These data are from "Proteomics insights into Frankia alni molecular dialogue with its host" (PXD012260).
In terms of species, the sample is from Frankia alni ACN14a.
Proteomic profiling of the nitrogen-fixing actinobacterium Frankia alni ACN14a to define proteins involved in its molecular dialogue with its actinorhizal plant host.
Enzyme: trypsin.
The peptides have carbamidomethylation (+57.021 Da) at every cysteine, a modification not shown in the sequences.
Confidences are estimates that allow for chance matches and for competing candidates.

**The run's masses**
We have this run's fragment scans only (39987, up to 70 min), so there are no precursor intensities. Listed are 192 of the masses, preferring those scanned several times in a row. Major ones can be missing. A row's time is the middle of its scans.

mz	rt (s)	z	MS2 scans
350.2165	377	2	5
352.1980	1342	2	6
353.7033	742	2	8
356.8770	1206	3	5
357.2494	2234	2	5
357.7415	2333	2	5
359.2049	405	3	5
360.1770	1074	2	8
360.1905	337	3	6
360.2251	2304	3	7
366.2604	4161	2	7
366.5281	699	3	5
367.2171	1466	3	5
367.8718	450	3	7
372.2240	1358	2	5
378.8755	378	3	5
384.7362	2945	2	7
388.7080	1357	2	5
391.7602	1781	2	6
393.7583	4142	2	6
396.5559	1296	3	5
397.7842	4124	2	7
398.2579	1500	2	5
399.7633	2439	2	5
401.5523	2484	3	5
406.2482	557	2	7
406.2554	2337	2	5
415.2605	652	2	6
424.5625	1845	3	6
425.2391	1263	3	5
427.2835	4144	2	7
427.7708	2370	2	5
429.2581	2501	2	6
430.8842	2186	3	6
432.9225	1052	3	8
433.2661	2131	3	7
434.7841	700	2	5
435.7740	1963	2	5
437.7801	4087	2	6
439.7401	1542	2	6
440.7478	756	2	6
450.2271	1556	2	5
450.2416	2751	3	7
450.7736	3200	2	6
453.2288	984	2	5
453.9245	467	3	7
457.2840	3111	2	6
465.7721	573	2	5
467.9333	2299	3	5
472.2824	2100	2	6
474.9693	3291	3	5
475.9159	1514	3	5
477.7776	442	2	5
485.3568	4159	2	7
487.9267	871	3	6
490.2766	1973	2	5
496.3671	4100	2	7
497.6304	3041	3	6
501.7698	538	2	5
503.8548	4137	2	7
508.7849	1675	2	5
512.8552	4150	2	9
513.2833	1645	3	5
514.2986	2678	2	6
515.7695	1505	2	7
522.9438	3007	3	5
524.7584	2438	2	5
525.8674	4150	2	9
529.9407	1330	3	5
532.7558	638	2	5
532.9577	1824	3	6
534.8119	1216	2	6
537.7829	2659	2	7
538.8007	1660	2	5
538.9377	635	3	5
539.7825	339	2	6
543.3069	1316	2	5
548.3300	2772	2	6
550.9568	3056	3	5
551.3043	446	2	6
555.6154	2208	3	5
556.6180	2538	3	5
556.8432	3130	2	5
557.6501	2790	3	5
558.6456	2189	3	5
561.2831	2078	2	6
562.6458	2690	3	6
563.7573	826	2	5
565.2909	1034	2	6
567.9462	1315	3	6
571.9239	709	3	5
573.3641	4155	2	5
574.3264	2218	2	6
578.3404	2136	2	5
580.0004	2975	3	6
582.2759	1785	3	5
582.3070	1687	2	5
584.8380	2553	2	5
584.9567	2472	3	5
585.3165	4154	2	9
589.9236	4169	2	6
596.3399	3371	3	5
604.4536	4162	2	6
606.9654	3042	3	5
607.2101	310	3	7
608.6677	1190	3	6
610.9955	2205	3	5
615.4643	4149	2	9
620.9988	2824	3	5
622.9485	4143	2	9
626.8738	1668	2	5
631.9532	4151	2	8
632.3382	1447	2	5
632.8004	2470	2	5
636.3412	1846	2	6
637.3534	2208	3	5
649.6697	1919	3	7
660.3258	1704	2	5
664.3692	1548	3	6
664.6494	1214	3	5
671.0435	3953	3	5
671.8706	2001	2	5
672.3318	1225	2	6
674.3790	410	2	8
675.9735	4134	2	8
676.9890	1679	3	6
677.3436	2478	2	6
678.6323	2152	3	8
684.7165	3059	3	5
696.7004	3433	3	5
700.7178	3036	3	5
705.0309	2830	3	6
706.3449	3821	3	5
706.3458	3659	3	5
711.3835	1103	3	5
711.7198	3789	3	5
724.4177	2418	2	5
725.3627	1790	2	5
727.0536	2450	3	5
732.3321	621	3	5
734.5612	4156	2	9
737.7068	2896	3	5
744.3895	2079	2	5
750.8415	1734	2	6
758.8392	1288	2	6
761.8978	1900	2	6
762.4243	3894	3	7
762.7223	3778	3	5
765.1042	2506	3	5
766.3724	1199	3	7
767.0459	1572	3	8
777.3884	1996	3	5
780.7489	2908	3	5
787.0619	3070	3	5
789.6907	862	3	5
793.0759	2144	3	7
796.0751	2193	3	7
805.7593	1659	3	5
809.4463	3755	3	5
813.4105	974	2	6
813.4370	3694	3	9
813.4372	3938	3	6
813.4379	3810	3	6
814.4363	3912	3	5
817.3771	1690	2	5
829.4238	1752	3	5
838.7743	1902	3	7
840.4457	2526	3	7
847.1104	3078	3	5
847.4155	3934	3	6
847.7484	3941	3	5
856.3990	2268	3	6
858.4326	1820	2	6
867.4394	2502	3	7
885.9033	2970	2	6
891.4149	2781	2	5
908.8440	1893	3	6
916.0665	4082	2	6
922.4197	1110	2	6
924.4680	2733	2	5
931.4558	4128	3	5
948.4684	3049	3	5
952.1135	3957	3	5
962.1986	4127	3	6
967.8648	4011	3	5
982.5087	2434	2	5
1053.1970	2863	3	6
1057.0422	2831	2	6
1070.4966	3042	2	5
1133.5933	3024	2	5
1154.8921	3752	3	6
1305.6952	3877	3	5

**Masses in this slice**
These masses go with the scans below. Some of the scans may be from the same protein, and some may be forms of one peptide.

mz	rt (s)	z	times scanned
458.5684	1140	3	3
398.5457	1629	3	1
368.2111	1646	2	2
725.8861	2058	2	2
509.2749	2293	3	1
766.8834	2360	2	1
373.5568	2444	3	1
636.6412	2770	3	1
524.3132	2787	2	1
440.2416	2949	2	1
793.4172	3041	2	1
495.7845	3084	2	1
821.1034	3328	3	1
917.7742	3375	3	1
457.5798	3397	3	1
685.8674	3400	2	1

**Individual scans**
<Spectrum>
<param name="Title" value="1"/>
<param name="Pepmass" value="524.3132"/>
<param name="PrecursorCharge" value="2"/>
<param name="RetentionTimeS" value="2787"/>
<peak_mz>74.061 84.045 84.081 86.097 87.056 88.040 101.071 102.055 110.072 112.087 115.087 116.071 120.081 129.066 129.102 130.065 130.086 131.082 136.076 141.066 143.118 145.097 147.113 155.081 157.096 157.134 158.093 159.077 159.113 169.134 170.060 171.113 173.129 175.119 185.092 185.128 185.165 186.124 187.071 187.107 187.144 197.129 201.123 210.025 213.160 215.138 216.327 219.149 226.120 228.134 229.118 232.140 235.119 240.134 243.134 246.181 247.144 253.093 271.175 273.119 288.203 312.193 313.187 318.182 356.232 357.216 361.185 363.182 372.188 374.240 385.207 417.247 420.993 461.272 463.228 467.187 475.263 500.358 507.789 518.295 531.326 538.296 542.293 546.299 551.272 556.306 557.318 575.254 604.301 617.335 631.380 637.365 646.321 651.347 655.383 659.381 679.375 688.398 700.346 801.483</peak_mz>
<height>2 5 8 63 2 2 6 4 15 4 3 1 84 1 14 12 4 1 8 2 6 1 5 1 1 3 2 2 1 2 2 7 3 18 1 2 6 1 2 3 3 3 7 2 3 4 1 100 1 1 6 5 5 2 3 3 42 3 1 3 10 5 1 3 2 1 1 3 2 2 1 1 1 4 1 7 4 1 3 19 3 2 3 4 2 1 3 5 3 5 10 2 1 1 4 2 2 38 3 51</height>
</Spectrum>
Explained peaks: 147.113 (y1 +K), 246.181 (y2 +V), 374.240 (y3 +Q), 461.272 (y4 +S), 518.295 (y5 +G), 631.380 (y6 +L), 688.398 (y7 +G), 801.483 (y8 +L), 247.144 (b2 +FV), 417.247 (b4 +LG), 129.102 (y1-H2O), 130.086 (y1-NH3), 356.232 (y3-H2O), 357.216 (y3-NH3), 219.149 (a2), 143.118 (int(LG-CO)), 171.113 (int(LG)), 185.165 (int(VL-CO)), 213.160 (int(VL)), 228.134 (int(QV)), 273.119 (int(GSQ)), 372.188 (int(GSQV)), 84.045 (immonium Q-NH3), 84.081 (immonium K-NH3), 86.097 (immonium L/I), 101.071 (immonium Q), 120.081 (immonium F)
Hits:
1. FVLGLGSQVK (prob. 0.99)
From: Luciferase-like domain-containing protein (FRAAL3969, Q0RIQ6)

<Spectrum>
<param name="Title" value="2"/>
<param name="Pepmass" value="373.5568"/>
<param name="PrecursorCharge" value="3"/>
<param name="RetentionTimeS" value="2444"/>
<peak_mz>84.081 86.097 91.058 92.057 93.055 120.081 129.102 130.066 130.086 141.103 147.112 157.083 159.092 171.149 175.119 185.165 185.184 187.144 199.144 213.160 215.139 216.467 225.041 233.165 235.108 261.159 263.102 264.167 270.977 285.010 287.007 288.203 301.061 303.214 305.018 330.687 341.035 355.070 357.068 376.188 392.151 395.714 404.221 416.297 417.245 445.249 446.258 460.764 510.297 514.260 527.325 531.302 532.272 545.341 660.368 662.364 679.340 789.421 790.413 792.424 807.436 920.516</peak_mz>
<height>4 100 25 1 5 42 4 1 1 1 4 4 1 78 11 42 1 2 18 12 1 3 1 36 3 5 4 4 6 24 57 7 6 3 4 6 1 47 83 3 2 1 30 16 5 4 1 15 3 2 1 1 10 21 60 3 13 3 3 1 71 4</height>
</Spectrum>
Explained peaks: 147.112 (y1 +K), 303.214 (y2 +R), 416.297 (y3 +L), 545.341 (y4 +E), 660.368 (y5 +D), 330.687 (y5^2), 807.436 (y6 +F), 404.221 (y6^2), 920.516 (y7 +I), 460.764 (y7^2), 510.297 (y8^2 +V), 199.144 (b2 +VV), 129.102 (y1-H2O), 130.086 (y1-NH3), 527.325 (y4-H2O), 264.167 (y4-H2O^2), 789.421 (y6-H2O), 790.413 (y6-NH3), 171.149 (a2), 185.165 (int(VI-CO)), 213.160 (int(VI)), 233.165 (int(IF-CO)), 235.108 (int(FD-CO)), 261.159 (int(IF)), 263.102 (int(FD)), 376.188 (int(IFD)), 514.260 (int(DELR)), 84.081 (immonium K-NH3), 86.097 (immonium L/I), 120.081 (immonium F)
Hits:
1. VVIFDELRK (prob. 0.99)
From: Thioredoxin domain-containing protein (FRAAL5494, Q0REI3)

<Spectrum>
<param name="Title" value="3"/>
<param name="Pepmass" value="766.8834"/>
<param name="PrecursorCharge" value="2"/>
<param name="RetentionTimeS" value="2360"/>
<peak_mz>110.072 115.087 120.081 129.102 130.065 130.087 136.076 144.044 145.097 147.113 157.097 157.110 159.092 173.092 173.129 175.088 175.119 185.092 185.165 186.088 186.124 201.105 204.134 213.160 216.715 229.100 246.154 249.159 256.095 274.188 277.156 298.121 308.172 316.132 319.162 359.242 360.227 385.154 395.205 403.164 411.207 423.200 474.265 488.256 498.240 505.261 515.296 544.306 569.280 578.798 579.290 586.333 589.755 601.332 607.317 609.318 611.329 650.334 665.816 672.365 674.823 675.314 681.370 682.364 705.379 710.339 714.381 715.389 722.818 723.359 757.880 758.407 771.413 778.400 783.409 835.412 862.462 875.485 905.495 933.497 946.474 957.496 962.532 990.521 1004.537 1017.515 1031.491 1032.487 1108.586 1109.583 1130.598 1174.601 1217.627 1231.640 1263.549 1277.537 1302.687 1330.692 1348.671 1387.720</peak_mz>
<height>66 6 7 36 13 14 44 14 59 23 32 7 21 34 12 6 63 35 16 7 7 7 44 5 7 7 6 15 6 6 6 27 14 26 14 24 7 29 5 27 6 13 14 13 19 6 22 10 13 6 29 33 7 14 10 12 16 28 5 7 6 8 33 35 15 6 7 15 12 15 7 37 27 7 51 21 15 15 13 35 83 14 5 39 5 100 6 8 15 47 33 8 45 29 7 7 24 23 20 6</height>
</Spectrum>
Explained peaks: 175.119 (y1 +R), 246.154 (y2 +A), 359.242 (y3 +L), 474.265 (y4 +D), 611.329 (y5 +H), 682.364 (y6 +A), 783.409 (y7 +T), 946.474 (y8 +Y), 1017.515 (y9 +A), 1130.598 (y10 +L), 1217.627 (y11 +S), 609.318 (y11^2), 1348.671 (y12 +M), 723.359 (y13^2 +P), 185.092 (b2 +SP), 316.132 (b3 +M), 403.164 (b4 +S), 157.110 (y1-H2O), 298.121 (b3-H2O), 385.154 (b4-H2O), 498.240 (b5-H2O), 569.280 (b6-H2O), 157.097 (a2), 757.880 (p-H2O^2), 145.097 (int(TA-CO)), 173.092 (int(TA)), 201.105 (int(PM-CO)), 229.100 (int(PM)), 110.072 (immonium H), 136.076 (immonium Y)
Hits:
1. SPMSLAYTAHDLAR (prob. 0.99)
From: Luciferase-like domain-containing protein (FRAAL3969, Q0RIQ6)
Likely also present: RPGGSFIFAGPSGVGK, charge 2, m/z 767.41; its peaks: 147.113 (y1), 204.134 (y2), 544.306 (y6), 601.332 (y7), 672.365 (y8), 715.389 (b7), 862.462 (b8), 933.497 (b9), 990.521 (b10), 1174.601 (b12), 1330.692 (b14), 1387.720 (b15)

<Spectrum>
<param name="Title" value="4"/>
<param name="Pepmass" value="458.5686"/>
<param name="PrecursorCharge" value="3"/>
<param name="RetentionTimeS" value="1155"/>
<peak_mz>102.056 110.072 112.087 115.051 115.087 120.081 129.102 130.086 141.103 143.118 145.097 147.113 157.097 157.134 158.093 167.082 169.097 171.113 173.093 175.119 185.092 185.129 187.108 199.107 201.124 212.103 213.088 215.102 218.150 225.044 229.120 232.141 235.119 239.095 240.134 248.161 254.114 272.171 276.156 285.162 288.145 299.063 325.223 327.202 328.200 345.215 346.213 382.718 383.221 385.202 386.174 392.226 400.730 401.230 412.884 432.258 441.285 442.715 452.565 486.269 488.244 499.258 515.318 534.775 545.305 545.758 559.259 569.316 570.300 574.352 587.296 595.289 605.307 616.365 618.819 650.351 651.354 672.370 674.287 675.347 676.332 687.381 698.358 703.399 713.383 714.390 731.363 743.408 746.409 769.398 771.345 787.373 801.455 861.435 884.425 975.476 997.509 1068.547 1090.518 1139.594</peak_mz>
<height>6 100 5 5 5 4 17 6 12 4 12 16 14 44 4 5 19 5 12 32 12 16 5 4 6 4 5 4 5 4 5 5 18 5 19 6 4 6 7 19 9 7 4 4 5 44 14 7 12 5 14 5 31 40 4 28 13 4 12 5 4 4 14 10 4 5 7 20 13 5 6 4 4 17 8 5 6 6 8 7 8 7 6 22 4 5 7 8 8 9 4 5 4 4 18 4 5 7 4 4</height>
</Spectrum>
Explained peaks: 175.119 (y1 +R), 232.141 (y2 +G), 432.258 (y4 +SL), 569.316 (y5 +H), 285.162 (y5^2), 698.358 (y6 +E), 769.398 (y7 +A), 385.202 (y7^2), 884.425 (y8 +D), 442.715 (y8^2), 997.509 (y9 +I), 499.258 (y9^2), 1068.547 (y10 +A), 534.775 (y10^2), 1139.594 (y11 +A), 570.300 (y11^2), 618.819 (y12^2 +P), 412.884 (y12^3), 235.119 (b2 +HP), 605.307 (b6), 158.093 (y1-NH3), 328.200 (y3-NH3), 276.156 (y5-H2O^2), 288.145 (b3-H2O), 587.296 (b6-H2O), 787.373 (b8-H2O), 452.565 (p-H2O^3), 240.134 (int(PAA)), 102.056 (immonium E), 110.072 (immonium H), 112.087 (immonium R-NH3)
Hits:
1. HPAAIDAEHSLGR (prob. 0.99)
From: Thioredoxin domain-containing protein (FRAAL5494, Q0REI3)

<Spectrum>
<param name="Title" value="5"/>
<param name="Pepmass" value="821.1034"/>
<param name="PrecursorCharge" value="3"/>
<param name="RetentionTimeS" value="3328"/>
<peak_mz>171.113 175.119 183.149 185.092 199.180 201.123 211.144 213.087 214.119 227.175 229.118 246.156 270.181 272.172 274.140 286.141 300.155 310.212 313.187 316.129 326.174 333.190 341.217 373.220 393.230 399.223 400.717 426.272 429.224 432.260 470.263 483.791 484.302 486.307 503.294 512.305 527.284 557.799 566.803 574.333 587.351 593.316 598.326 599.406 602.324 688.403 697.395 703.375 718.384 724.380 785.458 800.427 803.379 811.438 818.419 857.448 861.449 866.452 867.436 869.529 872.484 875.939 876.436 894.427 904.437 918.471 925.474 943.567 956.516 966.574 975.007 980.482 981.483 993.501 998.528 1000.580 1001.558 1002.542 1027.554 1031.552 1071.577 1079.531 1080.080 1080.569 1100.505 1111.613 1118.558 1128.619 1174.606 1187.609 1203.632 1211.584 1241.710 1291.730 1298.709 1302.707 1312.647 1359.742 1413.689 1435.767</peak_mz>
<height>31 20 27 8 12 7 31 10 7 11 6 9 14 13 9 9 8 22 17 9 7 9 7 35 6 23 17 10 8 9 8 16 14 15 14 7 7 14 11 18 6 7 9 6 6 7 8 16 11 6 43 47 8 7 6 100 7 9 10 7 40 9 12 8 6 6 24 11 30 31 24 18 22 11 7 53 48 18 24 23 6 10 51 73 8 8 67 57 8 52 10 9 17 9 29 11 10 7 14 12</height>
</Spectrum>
Explained peaks: 175.119 (y1 +R), 333.190 (y3 +TG), 432.260 (y4 +V), 503.294 (y5 +A), 574.333 (y6 +A), 703.375 (y7 +E), 800.427 (y8 +P), 400.717 (y8^2), 857.448 (y9 +G), 429.224 (y9^2), 956.516 (y10 +V), 1027.554 (y11 +A), 1298.709 (y14 +GLT), 1435.767 (y15 +H), 718.384 (y15^2), 818.419 (y17^2 +AE), 875.939 (y18^2 +D), 925.474 (y19^2 +V), 975.007 (y20^2 +V), 1031.552 (y21^2 +L), 1080.080 (y22^2 +P), 171.113 (b2 +LG), 286.141 (int(VDA)), 310.212 (int(PLV)), 876.436 (y18^2 13C)
Hits:
1. LGMPLVVDAEHGLTAVGPEAAVTGR with an M+1 precursor (prob. 0.99)
From: Thioredoxin domain-containing protein (FRAAL5494, Q0REI3)

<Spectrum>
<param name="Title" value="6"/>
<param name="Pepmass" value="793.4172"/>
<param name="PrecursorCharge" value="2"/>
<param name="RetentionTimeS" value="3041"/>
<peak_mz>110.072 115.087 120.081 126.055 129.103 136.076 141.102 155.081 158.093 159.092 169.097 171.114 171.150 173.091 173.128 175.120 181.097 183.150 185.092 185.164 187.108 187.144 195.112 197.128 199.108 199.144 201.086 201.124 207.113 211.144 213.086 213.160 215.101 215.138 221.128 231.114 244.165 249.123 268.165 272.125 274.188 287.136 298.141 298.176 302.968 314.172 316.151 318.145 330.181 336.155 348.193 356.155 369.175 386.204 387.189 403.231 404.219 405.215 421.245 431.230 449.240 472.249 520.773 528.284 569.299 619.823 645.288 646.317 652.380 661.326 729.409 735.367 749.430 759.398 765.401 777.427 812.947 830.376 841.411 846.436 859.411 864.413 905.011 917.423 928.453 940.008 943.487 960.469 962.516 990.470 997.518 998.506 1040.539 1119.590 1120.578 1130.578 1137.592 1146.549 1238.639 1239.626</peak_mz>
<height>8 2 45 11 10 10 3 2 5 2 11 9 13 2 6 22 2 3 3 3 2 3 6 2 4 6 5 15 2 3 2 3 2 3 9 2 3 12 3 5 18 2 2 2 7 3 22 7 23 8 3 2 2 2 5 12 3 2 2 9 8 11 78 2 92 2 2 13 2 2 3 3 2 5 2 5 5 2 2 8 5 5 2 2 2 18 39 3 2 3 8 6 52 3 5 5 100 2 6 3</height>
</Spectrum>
Explained peaks: 175.120 (y1 +R), 274.188 (y2 +V), 403.231 (y3 +E), 646.317 (y6 +GAD), 759.398 (y7 +L), 846.436 (y8 +S), 943.487 (y9 +P), 472.249 (y9^2), 1040.539 (y10 +P), 520.773 (y10^2), 1137.592 (y11 +P), 569.299 (y11^2), 1238.639 (y12 +T), 619.823 (y12^2), 201.124 (b2 +LS), 348.193 (b3 +F), 449.240 (b4 +T), 158.093 (y1-NH3), 386.204 (y3-NH3), 1119.590 (y11-H2O), 330.181 (b3-H2O), 431.230 (b4-H2O), 528.284 (b5-H2O), 173.128 (a2), 421.245 (a4), 171.114 (int(LG)), 181.097 (int(TP-H2O)), 185.092 (int(PS)), 195.112 (int(PP)), 199.108 (int(TP)), 221.128 (int(FT-CO)), 231.114 (int(FT-H2O)), 249.123 (int(FT)), 298.176 (int(PSL)), 318.145 (int(SFT-H2O)), 336.155 (int(SFT)), 120.081 (immonium F)
Hits:
1. LSFTPPPSLGADEVR (prob. 0.99)
From: Luciferase-like domain-containing protein (FRAAL3969, Q0RIQ6)

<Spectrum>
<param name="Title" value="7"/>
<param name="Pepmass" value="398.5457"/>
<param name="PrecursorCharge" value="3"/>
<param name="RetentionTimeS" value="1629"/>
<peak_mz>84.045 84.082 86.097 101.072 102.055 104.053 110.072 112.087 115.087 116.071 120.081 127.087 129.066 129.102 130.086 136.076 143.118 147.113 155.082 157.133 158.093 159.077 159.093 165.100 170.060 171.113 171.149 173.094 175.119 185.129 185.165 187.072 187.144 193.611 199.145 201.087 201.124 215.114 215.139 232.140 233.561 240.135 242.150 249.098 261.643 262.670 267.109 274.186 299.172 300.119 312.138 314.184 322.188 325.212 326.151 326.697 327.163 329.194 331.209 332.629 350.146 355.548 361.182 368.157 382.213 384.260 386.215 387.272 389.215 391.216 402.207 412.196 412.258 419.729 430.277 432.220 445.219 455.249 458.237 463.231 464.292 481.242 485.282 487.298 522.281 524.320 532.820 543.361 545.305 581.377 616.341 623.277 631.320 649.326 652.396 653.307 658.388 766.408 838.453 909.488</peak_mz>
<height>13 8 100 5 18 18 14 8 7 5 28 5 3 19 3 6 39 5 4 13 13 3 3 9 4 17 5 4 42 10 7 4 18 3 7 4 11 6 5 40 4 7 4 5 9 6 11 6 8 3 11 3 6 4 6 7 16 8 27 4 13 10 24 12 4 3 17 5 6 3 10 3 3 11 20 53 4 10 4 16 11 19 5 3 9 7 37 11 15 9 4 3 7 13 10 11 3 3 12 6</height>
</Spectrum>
Explained peaks: 175.119 (y1 +R), 232.140 (y2 +G), 361.182 (y3 +E), 432.220 (y4 +A), 545.305 (y5 +L), 616.341 (y6 +A), 267.109 (b2 +EH), 368.157 (b3 +T), 481.242 (b4 +L), 649.326 (b6 +PA), 158.093 (y1-NH3), 215.114 (y2-NH3), 249.098 (b2-H2O), 350.146 (b3-H2O), 463.231 (b4-H2O), 631.320 (b6-H2O), 102.055 (a1), 84.045 (immonium E-H2O), 86.097 (immonium L/I), 110.072 (immonium H), 112.087 (immonium R-NH3)
Hits:
1. EHTLPALAEGR (prob. 0.99)
From: Luciferase-like domain-containing protein (FRAAL3969, Q0RIQ6)

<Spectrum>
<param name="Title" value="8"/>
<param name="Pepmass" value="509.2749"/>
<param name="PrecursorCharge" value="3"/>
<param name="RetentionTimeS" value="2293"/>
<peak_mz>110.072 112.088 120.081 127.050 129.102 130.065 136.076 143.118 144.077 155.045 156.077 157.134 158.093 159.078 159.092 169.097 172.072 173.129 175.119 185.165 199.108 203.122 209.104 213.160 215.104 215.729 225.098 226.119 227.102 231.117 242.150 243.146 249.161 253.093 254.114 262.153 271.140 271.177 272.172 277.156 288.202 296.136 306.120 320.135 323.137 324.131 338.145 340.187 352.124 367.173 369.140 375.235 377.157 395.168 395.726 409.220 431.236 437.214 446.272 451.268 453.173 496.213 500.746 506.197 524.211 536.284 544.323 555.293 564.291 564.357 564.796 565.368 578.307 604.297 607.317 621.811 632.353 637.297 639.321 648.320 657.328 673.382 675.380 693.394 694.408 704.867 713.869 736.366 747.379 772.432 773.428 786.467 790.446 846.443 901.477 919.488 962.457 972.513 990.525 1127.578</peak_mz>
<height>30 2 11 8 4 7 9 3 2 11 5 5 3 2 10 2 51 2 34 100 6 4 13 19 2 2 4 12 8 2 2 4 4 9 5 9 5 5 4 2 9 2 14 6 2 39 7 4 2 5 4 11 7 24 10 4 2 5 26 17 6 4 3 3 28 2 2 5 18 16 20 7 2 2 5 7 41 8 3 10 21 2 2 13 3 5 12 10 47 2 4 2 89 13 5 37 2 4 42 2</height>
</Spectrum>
Explained peaks: 175.119 (y1 +R), 288.202 (y2 +L), 451.268 (y3 +Y), 564.357 (y4 +L), 693.394 (y5 +E), 790.446 (y6 +P), 395.726 (y6^2), 919.488 (y7 +E), 990.525 (y8 +A), 1127.578 (y9 +H), 564.291 (y9^2), 621.811 (y10^2 +D), 657.328 (y11^2 +A), 713.869 (y12^2 +I), 213.160 (b2 +VI), 536.284 (b5 +ADH), 607.317 (b6 +A), 736.366 (b7 +E), 962.457 (b9 +PE), 158.093 (y1-NH3), 271.177 (y2-NH3), 675.380 (y5-H2O), 772.432 (y6-H2O), 773.428 (y6-NH3), 901.477 (y7-H2O), 972.513 (y8-H2O), 555.293 (y9-H2O^2), 648.320 (y11-H2O^2), 704.867 (y12-H2O^2), 185.165 (a2), 199.108 (int(EP-CO)), 209.104 (int(HA)), 225.098 (int(DH-CO)), 227.102 (int(EP)), 249.161 (int(LY-CO)), 253.093 (int(DH)), 277.156 (int(LY)), 320.135 (int(HAE-H2O)), 324.131 (int(ADH)), 338.145 (int(HAE)), 340.187 (int(PEL)), 395.168 (int(ADHA)), 437.214 (int(IADH)), 453.173 (int(DHAE)), 110.072 (immonium H), 112.088 (immonium R-NH3), 136.076 (immonium Y), 564.796 (y9^2 13C)
Hits:
1. VIADHAEPELYLR (prob. 0.90)
From: Thioredoxin domain-containing protein (FRAAL5494, Q0REI3)

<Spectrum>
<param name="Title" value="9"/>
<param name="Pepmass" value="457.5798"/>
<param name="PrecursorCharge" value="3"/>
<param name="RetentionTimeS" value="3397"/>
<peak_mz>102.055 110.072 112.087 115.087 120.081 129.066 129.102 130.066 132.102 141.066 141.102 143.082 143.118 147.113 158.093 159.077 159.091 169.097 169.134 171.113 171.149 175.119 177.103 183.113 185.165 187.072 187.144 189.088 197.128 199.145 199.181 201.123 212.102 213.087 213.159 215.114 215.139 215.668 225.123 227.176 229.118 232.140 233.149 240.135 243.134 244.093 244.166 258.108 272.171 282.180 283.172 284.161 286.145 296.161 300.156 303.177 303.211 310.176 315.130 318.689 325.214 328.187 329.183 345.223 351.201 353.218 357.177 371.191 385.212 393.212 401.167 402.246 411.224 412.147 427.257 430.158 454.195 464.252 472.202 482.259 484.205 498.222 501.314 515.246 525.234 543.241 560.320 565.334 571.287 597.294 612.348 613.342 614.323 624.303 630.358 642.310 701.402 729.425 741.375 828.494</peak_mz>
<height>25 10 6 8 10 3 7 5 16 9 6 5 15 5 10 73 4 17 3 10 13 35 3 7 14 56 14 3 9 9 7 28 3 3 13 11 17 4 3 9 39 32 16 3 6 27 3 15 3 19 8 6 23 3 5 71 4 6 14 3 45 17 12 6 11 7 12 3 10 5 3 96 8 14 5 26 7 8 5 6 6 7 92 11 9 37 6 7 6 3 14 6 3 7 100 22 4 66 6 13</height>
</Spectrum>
Explained peaks: 175.119 (y1 +R), 232.140 (y2 +G), 303.177 (y3 +A), 402.246 (y4 +V), 501.314 (y5 +V), 630.358 (y6 +E), 729.425 (y7 +V), 828.494 (y8 +V), 187.072 (b2 +DA), 258.108 (b3 +A), 315.130 (b4 +G), 430.158 (b5 +D), 543.241 (b6 +L), 642.310 (b7 +V), 741.375 (b8 +V), 158.093 (y1-NH3), 215.114 (y2-NH3), 612.348 (y6-H2O), 412.147 (b5-H2O), 525.234 (b6-H2O), 624.303 (b7-H2O), 159.077 (a2), 515.246 (a6), 115.087 (int(AA-CO)), 129.066 (int(AG)), 143.082 (int(AA)), 143.118 (int(VA-CO)), 171.113 (int(VA)), 171.149 (int(VV-CO)), 185.165 (int(LV-CO)), 199.145 (int(VV)), 201.123 (int(DL-CO)), 213.159 (int(LV)), 229.118 (int(DL)), 244.093 (int(AGD)), 328.187 (int(DLV)), 357.177 (int(AGDL)), 427.257 (int(DLVV)), 102.055 (immonium E), 112.087 (immonium R-NH3)
Hits:
1. DAAGDLVVEVVAGR (prob. 0.99)
From: Thioredoxin domain-containing protein (FRAAL5494, Q0REI3)

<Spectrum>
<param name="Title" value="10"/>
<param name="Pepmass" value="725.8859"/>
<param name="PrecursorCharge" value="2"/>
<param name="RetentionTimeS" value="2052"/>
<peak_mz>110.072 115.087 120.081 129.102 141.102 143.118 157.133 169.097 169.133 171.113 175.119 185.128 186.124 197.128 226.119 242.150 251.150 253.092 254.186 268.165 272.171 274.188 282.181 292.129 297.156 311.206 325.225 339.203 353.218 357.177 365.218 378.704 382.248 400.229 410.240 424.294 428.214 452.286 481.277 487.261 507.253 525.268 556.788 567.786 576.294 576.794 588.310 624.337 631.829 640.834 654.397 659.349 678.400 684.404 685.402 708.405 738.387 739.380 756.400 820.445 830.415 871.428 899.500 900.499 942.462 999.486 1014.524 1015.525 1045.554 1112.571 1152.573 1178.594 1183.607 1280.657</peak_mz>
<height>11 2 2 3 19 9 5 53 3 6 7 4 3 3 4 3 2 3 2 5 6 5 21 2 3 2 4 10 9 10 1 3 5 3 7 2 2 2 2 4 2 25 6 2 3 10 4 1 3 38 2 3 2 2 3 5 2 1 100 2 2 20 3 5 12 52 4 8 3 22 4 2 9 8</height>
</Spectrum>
Explained peaks: 175.119 (y1 +R), 272.171 (y2 +P), 400.229 (y4 +GA), 487.261 (y5 +S), 588.310 (y6 +T), 659.349 (y7 +A), 756.400 (y8 +P), 378.704 (y8^2), 871.428 (y9 +D), 942.462 (y10 +A), 999.486 (y11 +G), 1112.571 (y12 +L), 556.788 (y12^2), 1183.607 (y13 +A), 1280.657 (y14 +P), 640.834 (y14^2), 171.113 (b2 +AV), 268.165 (b3 +P), 339.203 (b4 +A), 452.286 (b5 +L), 738.387 (y8-H2O), 739.380 (y8-NH3), 631.829 (y14-H2O^2), 143.118 (a2), 311.206 (a4), 424.294 (a5), 141.102 (int(PA-CO)), 157.133 (int(AL-CO)), 169.097 (int(PA)), 169.133 (int(VP-CO)), 185.128 (int(AL)), 197.128 (int(VP)), 226.119 (int(GAP)), 242.150 (int(ALG)), 282.181 (int(PAL)), 357.177 (int(LGAD)), 410.240 (int(PALGA)), 525.268 (int(PALGAD))
Hits:
1. AVPALGADPATSGAPR (prob. 0.99)
From: Luciferase-like domain-containing protein (FRAAL3969, Q0RIQ6)

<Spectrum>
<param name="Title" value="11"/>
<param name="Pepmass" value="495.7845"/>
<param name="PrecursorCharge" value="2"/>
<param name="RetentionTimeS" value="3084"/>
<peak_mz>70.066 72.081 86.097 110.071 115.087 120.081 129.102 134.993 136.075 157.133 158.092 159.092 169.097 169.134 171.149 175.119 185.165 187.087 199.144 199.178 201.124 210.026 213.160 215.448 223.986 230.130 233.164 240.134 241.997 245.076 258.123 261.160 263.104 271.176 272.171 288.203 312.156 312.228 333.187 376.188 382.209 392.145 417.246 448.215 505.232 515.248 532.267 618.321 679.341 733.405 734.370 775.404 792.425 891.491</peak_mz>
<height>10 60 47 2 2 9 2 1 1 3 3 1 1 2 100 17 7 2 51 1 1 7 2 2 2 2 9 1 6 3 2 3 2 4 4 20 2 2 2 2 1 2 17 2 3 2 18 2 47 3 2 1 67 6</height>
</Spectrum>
Relative to scan 2, the neutral mass is about 128.09 Da lighter. Shared peaks include scan 2's b2. Shifted by that mass: scan 2's y2 to 175.119 (y1 here), y3 to 288.203 (y2 here), y4 to 417.246 (y3 here), y5 to 532.267 (y4 here), y6 to 679.341 (y5 here).
Explained peaks: 175.119 (y1 +R), 288.203 (y2 +L), 417.246 (y3 +E), 532.267 (y4 +D), 679.341 (y5 +F), 792.425 (y6 +I), 891.491 (y7 +V), 199.144 (b2 +VV), 312.228 (b3 +I), 158.092 (y1-NH3), 271.176 (y2-NH3), 515.248 (y4-NH3), 258.123 (y4-NH3^2), 775.404 (y6-NH3), 171.149 (a2), 185.165 (int(VI-CO)), 213.160 (int(VI)), 233.164 (int(IF-CO)), 245.076 (int(DE)), 261.160 (int(IF)), 263.104 (int(FD)), 376.188 (int(IFD)), 392.145 (int(FDE)), 505.232 (int(IFDE)), 72.081 (immonium V), 86.097 (immonium L/I), 120.081 (immonium F)
Hits:
1. VVIFDELR (prob. 0.99)
From: Thioredoxin domain-containing protein (FRAAL5494, Q0REI3)

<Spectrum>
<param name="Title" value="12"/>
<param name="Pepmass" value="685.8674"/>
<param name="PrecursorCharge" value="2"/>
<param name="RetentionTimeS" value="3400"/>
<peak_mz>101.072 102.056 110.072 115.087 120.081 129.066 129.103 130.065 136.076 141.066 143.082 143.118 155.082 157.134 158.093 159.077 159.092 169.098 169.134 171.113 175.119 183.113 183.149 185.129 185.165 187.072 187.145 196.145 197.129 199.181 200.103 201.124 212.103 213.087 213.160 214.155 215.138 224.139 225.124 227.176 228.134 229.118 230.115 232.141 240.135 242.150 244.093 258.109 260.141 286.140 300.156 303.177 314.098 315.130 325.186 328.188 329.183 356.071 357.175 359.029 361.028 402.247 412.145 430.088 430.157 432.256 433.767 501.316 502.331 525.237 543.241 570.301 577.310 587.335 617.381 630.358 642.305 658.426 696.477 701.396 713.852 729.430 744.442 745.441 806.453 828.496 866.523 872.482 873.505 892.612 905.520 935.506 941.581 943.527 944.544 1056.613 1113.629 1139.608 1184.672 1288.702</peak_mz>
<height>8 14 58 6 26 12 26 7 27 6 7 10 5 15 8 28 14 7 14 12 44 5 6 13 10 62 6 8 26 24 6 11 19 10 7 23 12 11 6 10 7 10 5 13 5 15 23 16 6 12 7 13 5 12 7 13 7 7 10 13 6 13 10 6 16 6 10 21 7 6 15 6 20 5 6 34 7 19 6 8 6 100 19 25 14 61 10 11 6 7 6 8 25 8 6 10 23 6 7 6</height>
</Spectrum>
The same neutral mass as scan 9, in a different charge state and at about the same time. The peaks in common include that scan's y1, y2, y3, y4, y5, y6, y7 and y8.
Explained peaks: 175.119 (y1 +R), 232.141 (y2 +G), 303.177 (y3 +A), 402.247 (y4 +V), 501.316 (y5 +V), 630.358 (y6 +E), 729.430 (y7 +V), 828.496 (y8 +V), 941.581 (y9 +L), 1056.613 (y10 +D), 1113.629 (y11 +G), 1184.672 (y12 +A), 187.072 (b2 +DA), 258.109 (b3 +A), 315.130 (b4 +G), 430.157 (b5 +D), 543.241 (b6 +L), 642.305 (b7 +V), 158.093 (y1-NH3), 412.145 (b5-H2O), 525.237 (b6-H2O), 159.077 (a2), 230.115 (a3), 200.103 (int(AAG)), 228.134 (int(VAG)), 244.093 (int(AGD)), 286.140 (int(GDL)), 328.188 (int(DLV)), 102.056 (immonium E)
Hits:
1. DAAGDLVVEVVAGR (prob. 0.99)
From: Thioredoxin domain-containing protein (FRAAL5494, Q0REI3)
Likely also present: LADGGRPELLDAVGAALTGVR, charge 3, m/z 684.38; its peaks: 185.129 (b2), 300.156 (b3), 357.175 (b4), 432.256 (y4), 570.301 (b6), 744.442 (y8)

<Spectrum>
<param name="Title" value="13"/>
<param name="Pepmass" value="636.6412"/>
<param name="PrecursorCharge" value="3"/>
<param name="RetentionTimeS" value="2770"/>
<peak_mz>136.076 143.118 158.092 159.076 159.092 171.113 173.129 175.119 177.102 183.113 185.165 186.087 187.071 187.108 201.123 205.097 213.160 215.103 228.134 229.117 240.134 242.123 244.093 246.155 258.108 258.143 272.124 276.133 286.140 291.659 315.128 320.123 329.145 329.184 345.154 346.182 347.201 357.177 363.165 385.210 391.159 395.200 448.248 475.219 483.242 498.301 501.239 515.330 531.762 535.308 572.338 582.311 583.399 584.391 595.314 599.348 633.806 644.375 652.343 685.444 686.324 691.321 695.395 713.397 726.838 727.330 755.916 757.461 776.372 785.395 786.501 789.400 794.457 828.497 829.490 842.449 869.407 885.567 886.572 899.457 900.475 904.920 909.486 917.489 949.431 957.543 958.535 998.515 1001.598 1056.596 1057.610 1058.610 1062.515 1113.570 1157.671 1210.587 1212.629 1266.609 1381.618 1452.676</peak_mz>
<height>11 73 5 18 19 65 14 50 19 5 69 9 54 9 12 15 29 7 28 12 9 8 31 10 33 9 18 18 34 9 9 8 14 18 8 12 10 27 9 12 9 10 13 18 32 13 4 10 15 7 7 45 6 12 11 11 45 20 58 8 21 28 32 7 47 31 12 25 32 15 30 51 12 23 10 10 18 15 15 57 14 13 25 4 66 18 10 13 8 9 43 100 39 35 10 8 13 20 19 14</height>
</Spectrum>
Explained peaks: 175.119 (y1 +R), 246.155 (y2 +A), 347.201 (y3 +T), 448.248 (y4 +T), 595.314 (y5 +F), 652.343 (y6 +G), 789.400 (y7 +H), 395.200 (y7^2), 949.431 (y8 +C), 475.219 (y8^2), 1062.515 (y9 +L), 531.762 (y9^2), 1266.609 (y11 +GF), 633.806 (y11^2), 1381.618 (y12 +D), 691.321 (y12^2), 1452.676 (y13 +A), 726.838 (y13^2), 776.372 (y14^2 +V), 869.407 (y16^2 +GE), 904.920 (y17^2 +A), 171.113 (b2 +VA), 228.134 (b3 +G), 357.177 (b4 +E), 158.092 (y1-NH3), 143.118 (a2), 329.184 (a4), 244.093 (int(ADG)), 258.108 (int(AGE)), 286.140 (int(GEV)), 320.123 (int(DGF)), 391.159 (int(ADGF))
Hits:
1. VAGEVADGFLCHGFTTAR (prob. 0.99)
From: Luciferase-like domain-containing protein (FRAAL3969, Q0RIQ6)

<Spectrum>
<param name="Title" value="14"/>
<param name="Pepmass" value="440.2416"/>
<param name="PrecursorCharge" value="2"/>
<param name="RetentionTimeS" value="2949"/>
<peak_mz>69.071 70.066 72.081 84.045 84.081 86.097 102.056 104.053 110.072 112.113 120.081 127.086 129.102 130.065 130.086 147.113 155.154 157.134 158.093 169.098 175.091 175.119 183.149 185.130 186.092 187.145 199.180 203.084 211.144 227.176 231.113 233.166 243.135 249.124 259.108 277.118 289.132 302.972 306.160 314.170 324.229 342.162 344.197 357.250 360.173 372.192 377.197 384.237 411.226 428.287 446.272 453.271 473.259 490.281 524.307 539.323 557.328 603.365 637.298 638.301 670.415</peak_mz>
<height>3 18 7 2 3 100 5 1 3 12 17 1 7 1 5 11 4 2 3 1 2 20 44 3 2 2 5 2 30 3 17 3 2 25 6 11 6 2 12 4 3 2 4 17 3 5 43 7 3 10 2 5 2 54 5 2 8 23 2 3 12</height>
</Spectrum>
Explained peaks: 175.119 (y1 +R), 306.160 (y2 +M), 377.197 (y3 +A), 490.281 (y4 +L), 603.365 (y5 +I), 277.118 (b2 +EF), 158.093 (y1-NH3), 289.132 (y2-NH3), 360.173 (y3-NH3), 473.259 (y4-NH3), 259.108 (b2-H2O), 372.192 (b3-H2O), 102.056 (a1), 249.124 (a2), 157.134 (int(LA-CO)), 175.091 (int(AM-CO)), 185.130 (int(LA)), 199.180 (int(IL-CO)), 203.084 (int(AM)), 227.176 (int(IL)), 84.045 (immonium E-H2O), 86.097 (immonium L/I), 104.053 (immonium M), 120.081 (immonium F)
Hits:
1. EFILAMR (prob. 0.98)
From: Luciferase-like domain-containing protein (FRAAL3969, Q0RIQ6)

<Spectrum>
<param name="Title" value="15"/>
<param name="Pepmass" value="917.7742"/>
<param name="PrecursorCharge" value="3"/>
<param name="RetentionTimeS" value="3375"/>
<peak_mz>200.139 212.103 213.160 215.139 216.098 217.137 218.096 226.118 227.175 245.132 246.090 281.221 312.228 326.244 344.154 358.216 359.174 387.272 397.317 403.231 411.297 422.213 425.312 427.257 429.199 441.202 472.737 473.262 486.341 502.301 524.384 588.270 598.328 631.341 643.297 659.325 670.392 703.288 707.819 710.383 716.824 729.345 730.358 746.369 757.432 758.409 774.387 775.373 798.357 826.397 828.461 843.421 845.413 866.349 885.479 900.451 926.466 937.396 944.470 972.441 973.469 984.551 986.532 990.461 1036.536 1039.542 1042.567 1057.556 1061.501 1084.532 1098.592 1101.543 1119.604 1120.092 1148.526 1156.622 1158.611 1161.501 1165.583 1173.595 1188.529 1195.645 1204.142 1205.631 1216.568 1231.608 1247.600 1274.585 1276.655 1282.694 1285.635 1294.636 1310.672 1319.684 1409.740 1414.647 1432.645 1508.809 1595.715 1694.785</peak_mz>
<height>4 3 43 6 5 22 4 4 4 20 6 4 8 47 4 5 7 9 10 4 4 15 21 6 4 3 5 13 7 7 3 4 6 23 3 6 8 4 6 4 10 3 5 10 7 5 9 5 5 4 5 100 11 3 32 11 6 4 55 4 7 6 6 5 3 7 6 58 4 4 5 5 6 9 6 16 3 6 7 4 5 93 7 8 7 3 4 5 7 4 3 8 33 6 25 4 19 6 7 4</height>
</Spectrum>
Explained peaks: 403.231 (y3 +VER), 502.301 (y4 +V), 631.341 (y5 +E), 746.369 (y6 +D), 843.421 (y7 +P), 422.213 (y7^2), 944.470 (y8 +T), 472.737 (y8^2), 1057.556 (y9 +L), 1156.622 (y10 +V), 1319.684 (y11 +Y), 245.132 (b2 +ML), 358.216 (b3 +L), 659.325 (b5 +DW), 730.358 (b6 +A), 1101.543 (b10), 1216.568 (b11 +D), 1432.645 (b13 +SE), 716.824 (b13^2), 1595.715 (b14 +Y), 798.357 (b14^2), 1694.785 (b15 +V), 729.345 (y6-NH3), 826.397 (y7-NH3), 926.466 (y8-H2O), 1039.542 (y9-H2O), 643.297 (b12-H2O^2), 707.819 (b13-H2O^2), 217.137 (a2), 213.160 (int(VL)), 215.139 (int(LT)), 227.175 (int(LL)), 441.202 (int(PDEV))
Hits:
1. MLLDWADKGADSEYVLTPDEVVER (prob. 0.99)
From: Thioredoxin domain-containing protein (FRAAL5494, Q0REI3)

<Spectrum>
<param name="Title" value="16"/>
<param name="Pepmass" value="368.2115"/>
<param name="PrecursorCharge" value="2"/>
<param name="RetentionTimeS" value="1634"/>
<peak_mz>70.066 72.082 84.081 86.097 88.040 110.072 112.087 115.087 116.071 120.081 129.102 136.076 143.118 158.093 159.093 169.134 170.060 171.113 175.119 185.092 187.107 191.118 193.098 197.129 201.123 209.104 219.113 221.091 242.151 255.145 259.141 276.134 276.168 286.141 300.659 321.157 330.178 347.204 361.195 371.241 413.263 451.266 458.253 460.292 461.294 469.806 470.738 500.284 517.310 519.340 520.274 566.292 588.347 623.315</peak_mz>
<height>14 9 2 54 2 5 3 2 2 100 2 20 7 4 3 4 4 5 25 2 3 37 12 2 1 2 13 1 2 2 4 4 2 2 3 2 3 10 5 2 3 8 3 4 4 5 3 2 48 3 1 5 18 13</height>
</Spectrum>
Explained peaks: 175.119 (y1 +R), 276.168 (y2 +T), 347.204 (y3 +A), 460.292 (y4 +L), 517.310 (y5 +G), 588.347 (y6 +A), 219.113 (b2 +FA), 276.134 (b3 +G), 158.093 (y1-NH3), 259.141 (y2-NH3), 330.178 (y3-NH3), 500.284 (y5-NH3), 191.118 (a2), 143.118 (int(GL-CO)), 171.113 (int(GL)), 242.151 (int(AGL)), 86.097 (immonium L/I), 112.087 (immonium R-NH3), 120.081 (immonium F)
Hits:
1. FAGLATR (prob. 0.99)
From: Luciferase-like domain-containing protein (FRAAL3969, Q0RIQ6)

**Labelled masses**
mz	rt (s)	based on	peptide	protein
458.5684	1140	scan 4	HPAAIDAEHSLGR	Thioredoxin domain-containing protein (Q0REI3)
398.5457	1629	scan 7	EHTLPALAEGR	Luciferase-like domain-containing protein (Q0RIQ6)
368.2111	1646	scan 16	FAGLATR	Luciferase-like domain-containing protein (Q0RIQ6)
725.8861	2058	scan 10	AVPALGADPATSGAPR	Luciferase-like domain-containing protein (Q0RIQ6)
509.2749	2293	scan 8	VIADHAEPELYLR	Thioredoxin domain-containing protein (Q0REI3)
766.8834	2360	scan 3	SPMSLAYTAHDLAR	Luciferase-like domain-containing protein (Q0RIQ6)
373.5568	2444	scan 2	VVIFDELRK	Thioredoxin domain-containing protein (Q0REI3)
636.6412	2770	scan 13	VAGEVADGFLCHGFTTAR	Luciferase-like domain-containing protein (Q0RIQ6)
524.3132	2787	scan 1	FVLGLGSQVK	Luciferase-like domain-containing protein (Q0RIQ6)
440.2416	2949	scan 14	EFILAMR	Luciferase-like domain-containing protein (Q0RIQ6)
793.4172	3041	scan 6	LSFTPPPSLGADEVR	Luciferase-like domain-containing protein (Q0RIQ6)
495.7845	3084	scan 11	VVIFDELR	Thioredoxin domain-containing protein (Q0REI3)
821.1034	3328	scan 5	LGMPLVVDAEHGLTAVGPEAAVTGR with an M+1 precursor	Thioredoxin domain-containing protein (Q0REI3)
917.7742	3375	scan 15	MLLDWADKGADSEYVLTPDEVVER	Thioredoxin domain-containing protein (Q0REI3)
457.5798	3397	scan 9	DAAGDLVVEVVAGR	Thioredoxin domain-containing protein (Q0REI3)
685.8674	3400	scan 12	DAAGDLVVEVVAGR	Thioredoxin domain-containing protein (Q0REI3)

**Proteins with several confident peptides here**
- Scans 1, 3, 6, 7, 10, 13, 14 and 16: 8 peptides of Luciferase-like domain-containing protein (FRAAL3969, Q0RIQ6). These scans cover residues 64-77, 83-92, 112-118, 170-187, 191-201, 304-325 and 333-348 of its 348 residues.
- Scans 2, 4, 5, 8, 9, 11, 12 and 15: 7 peptides of Thioredoxin domain-containing protein (FRAAL5494, Q0REI3). These scans cover residues 41-79, 165-177, 208-216 and 256-292 of its 379 residues.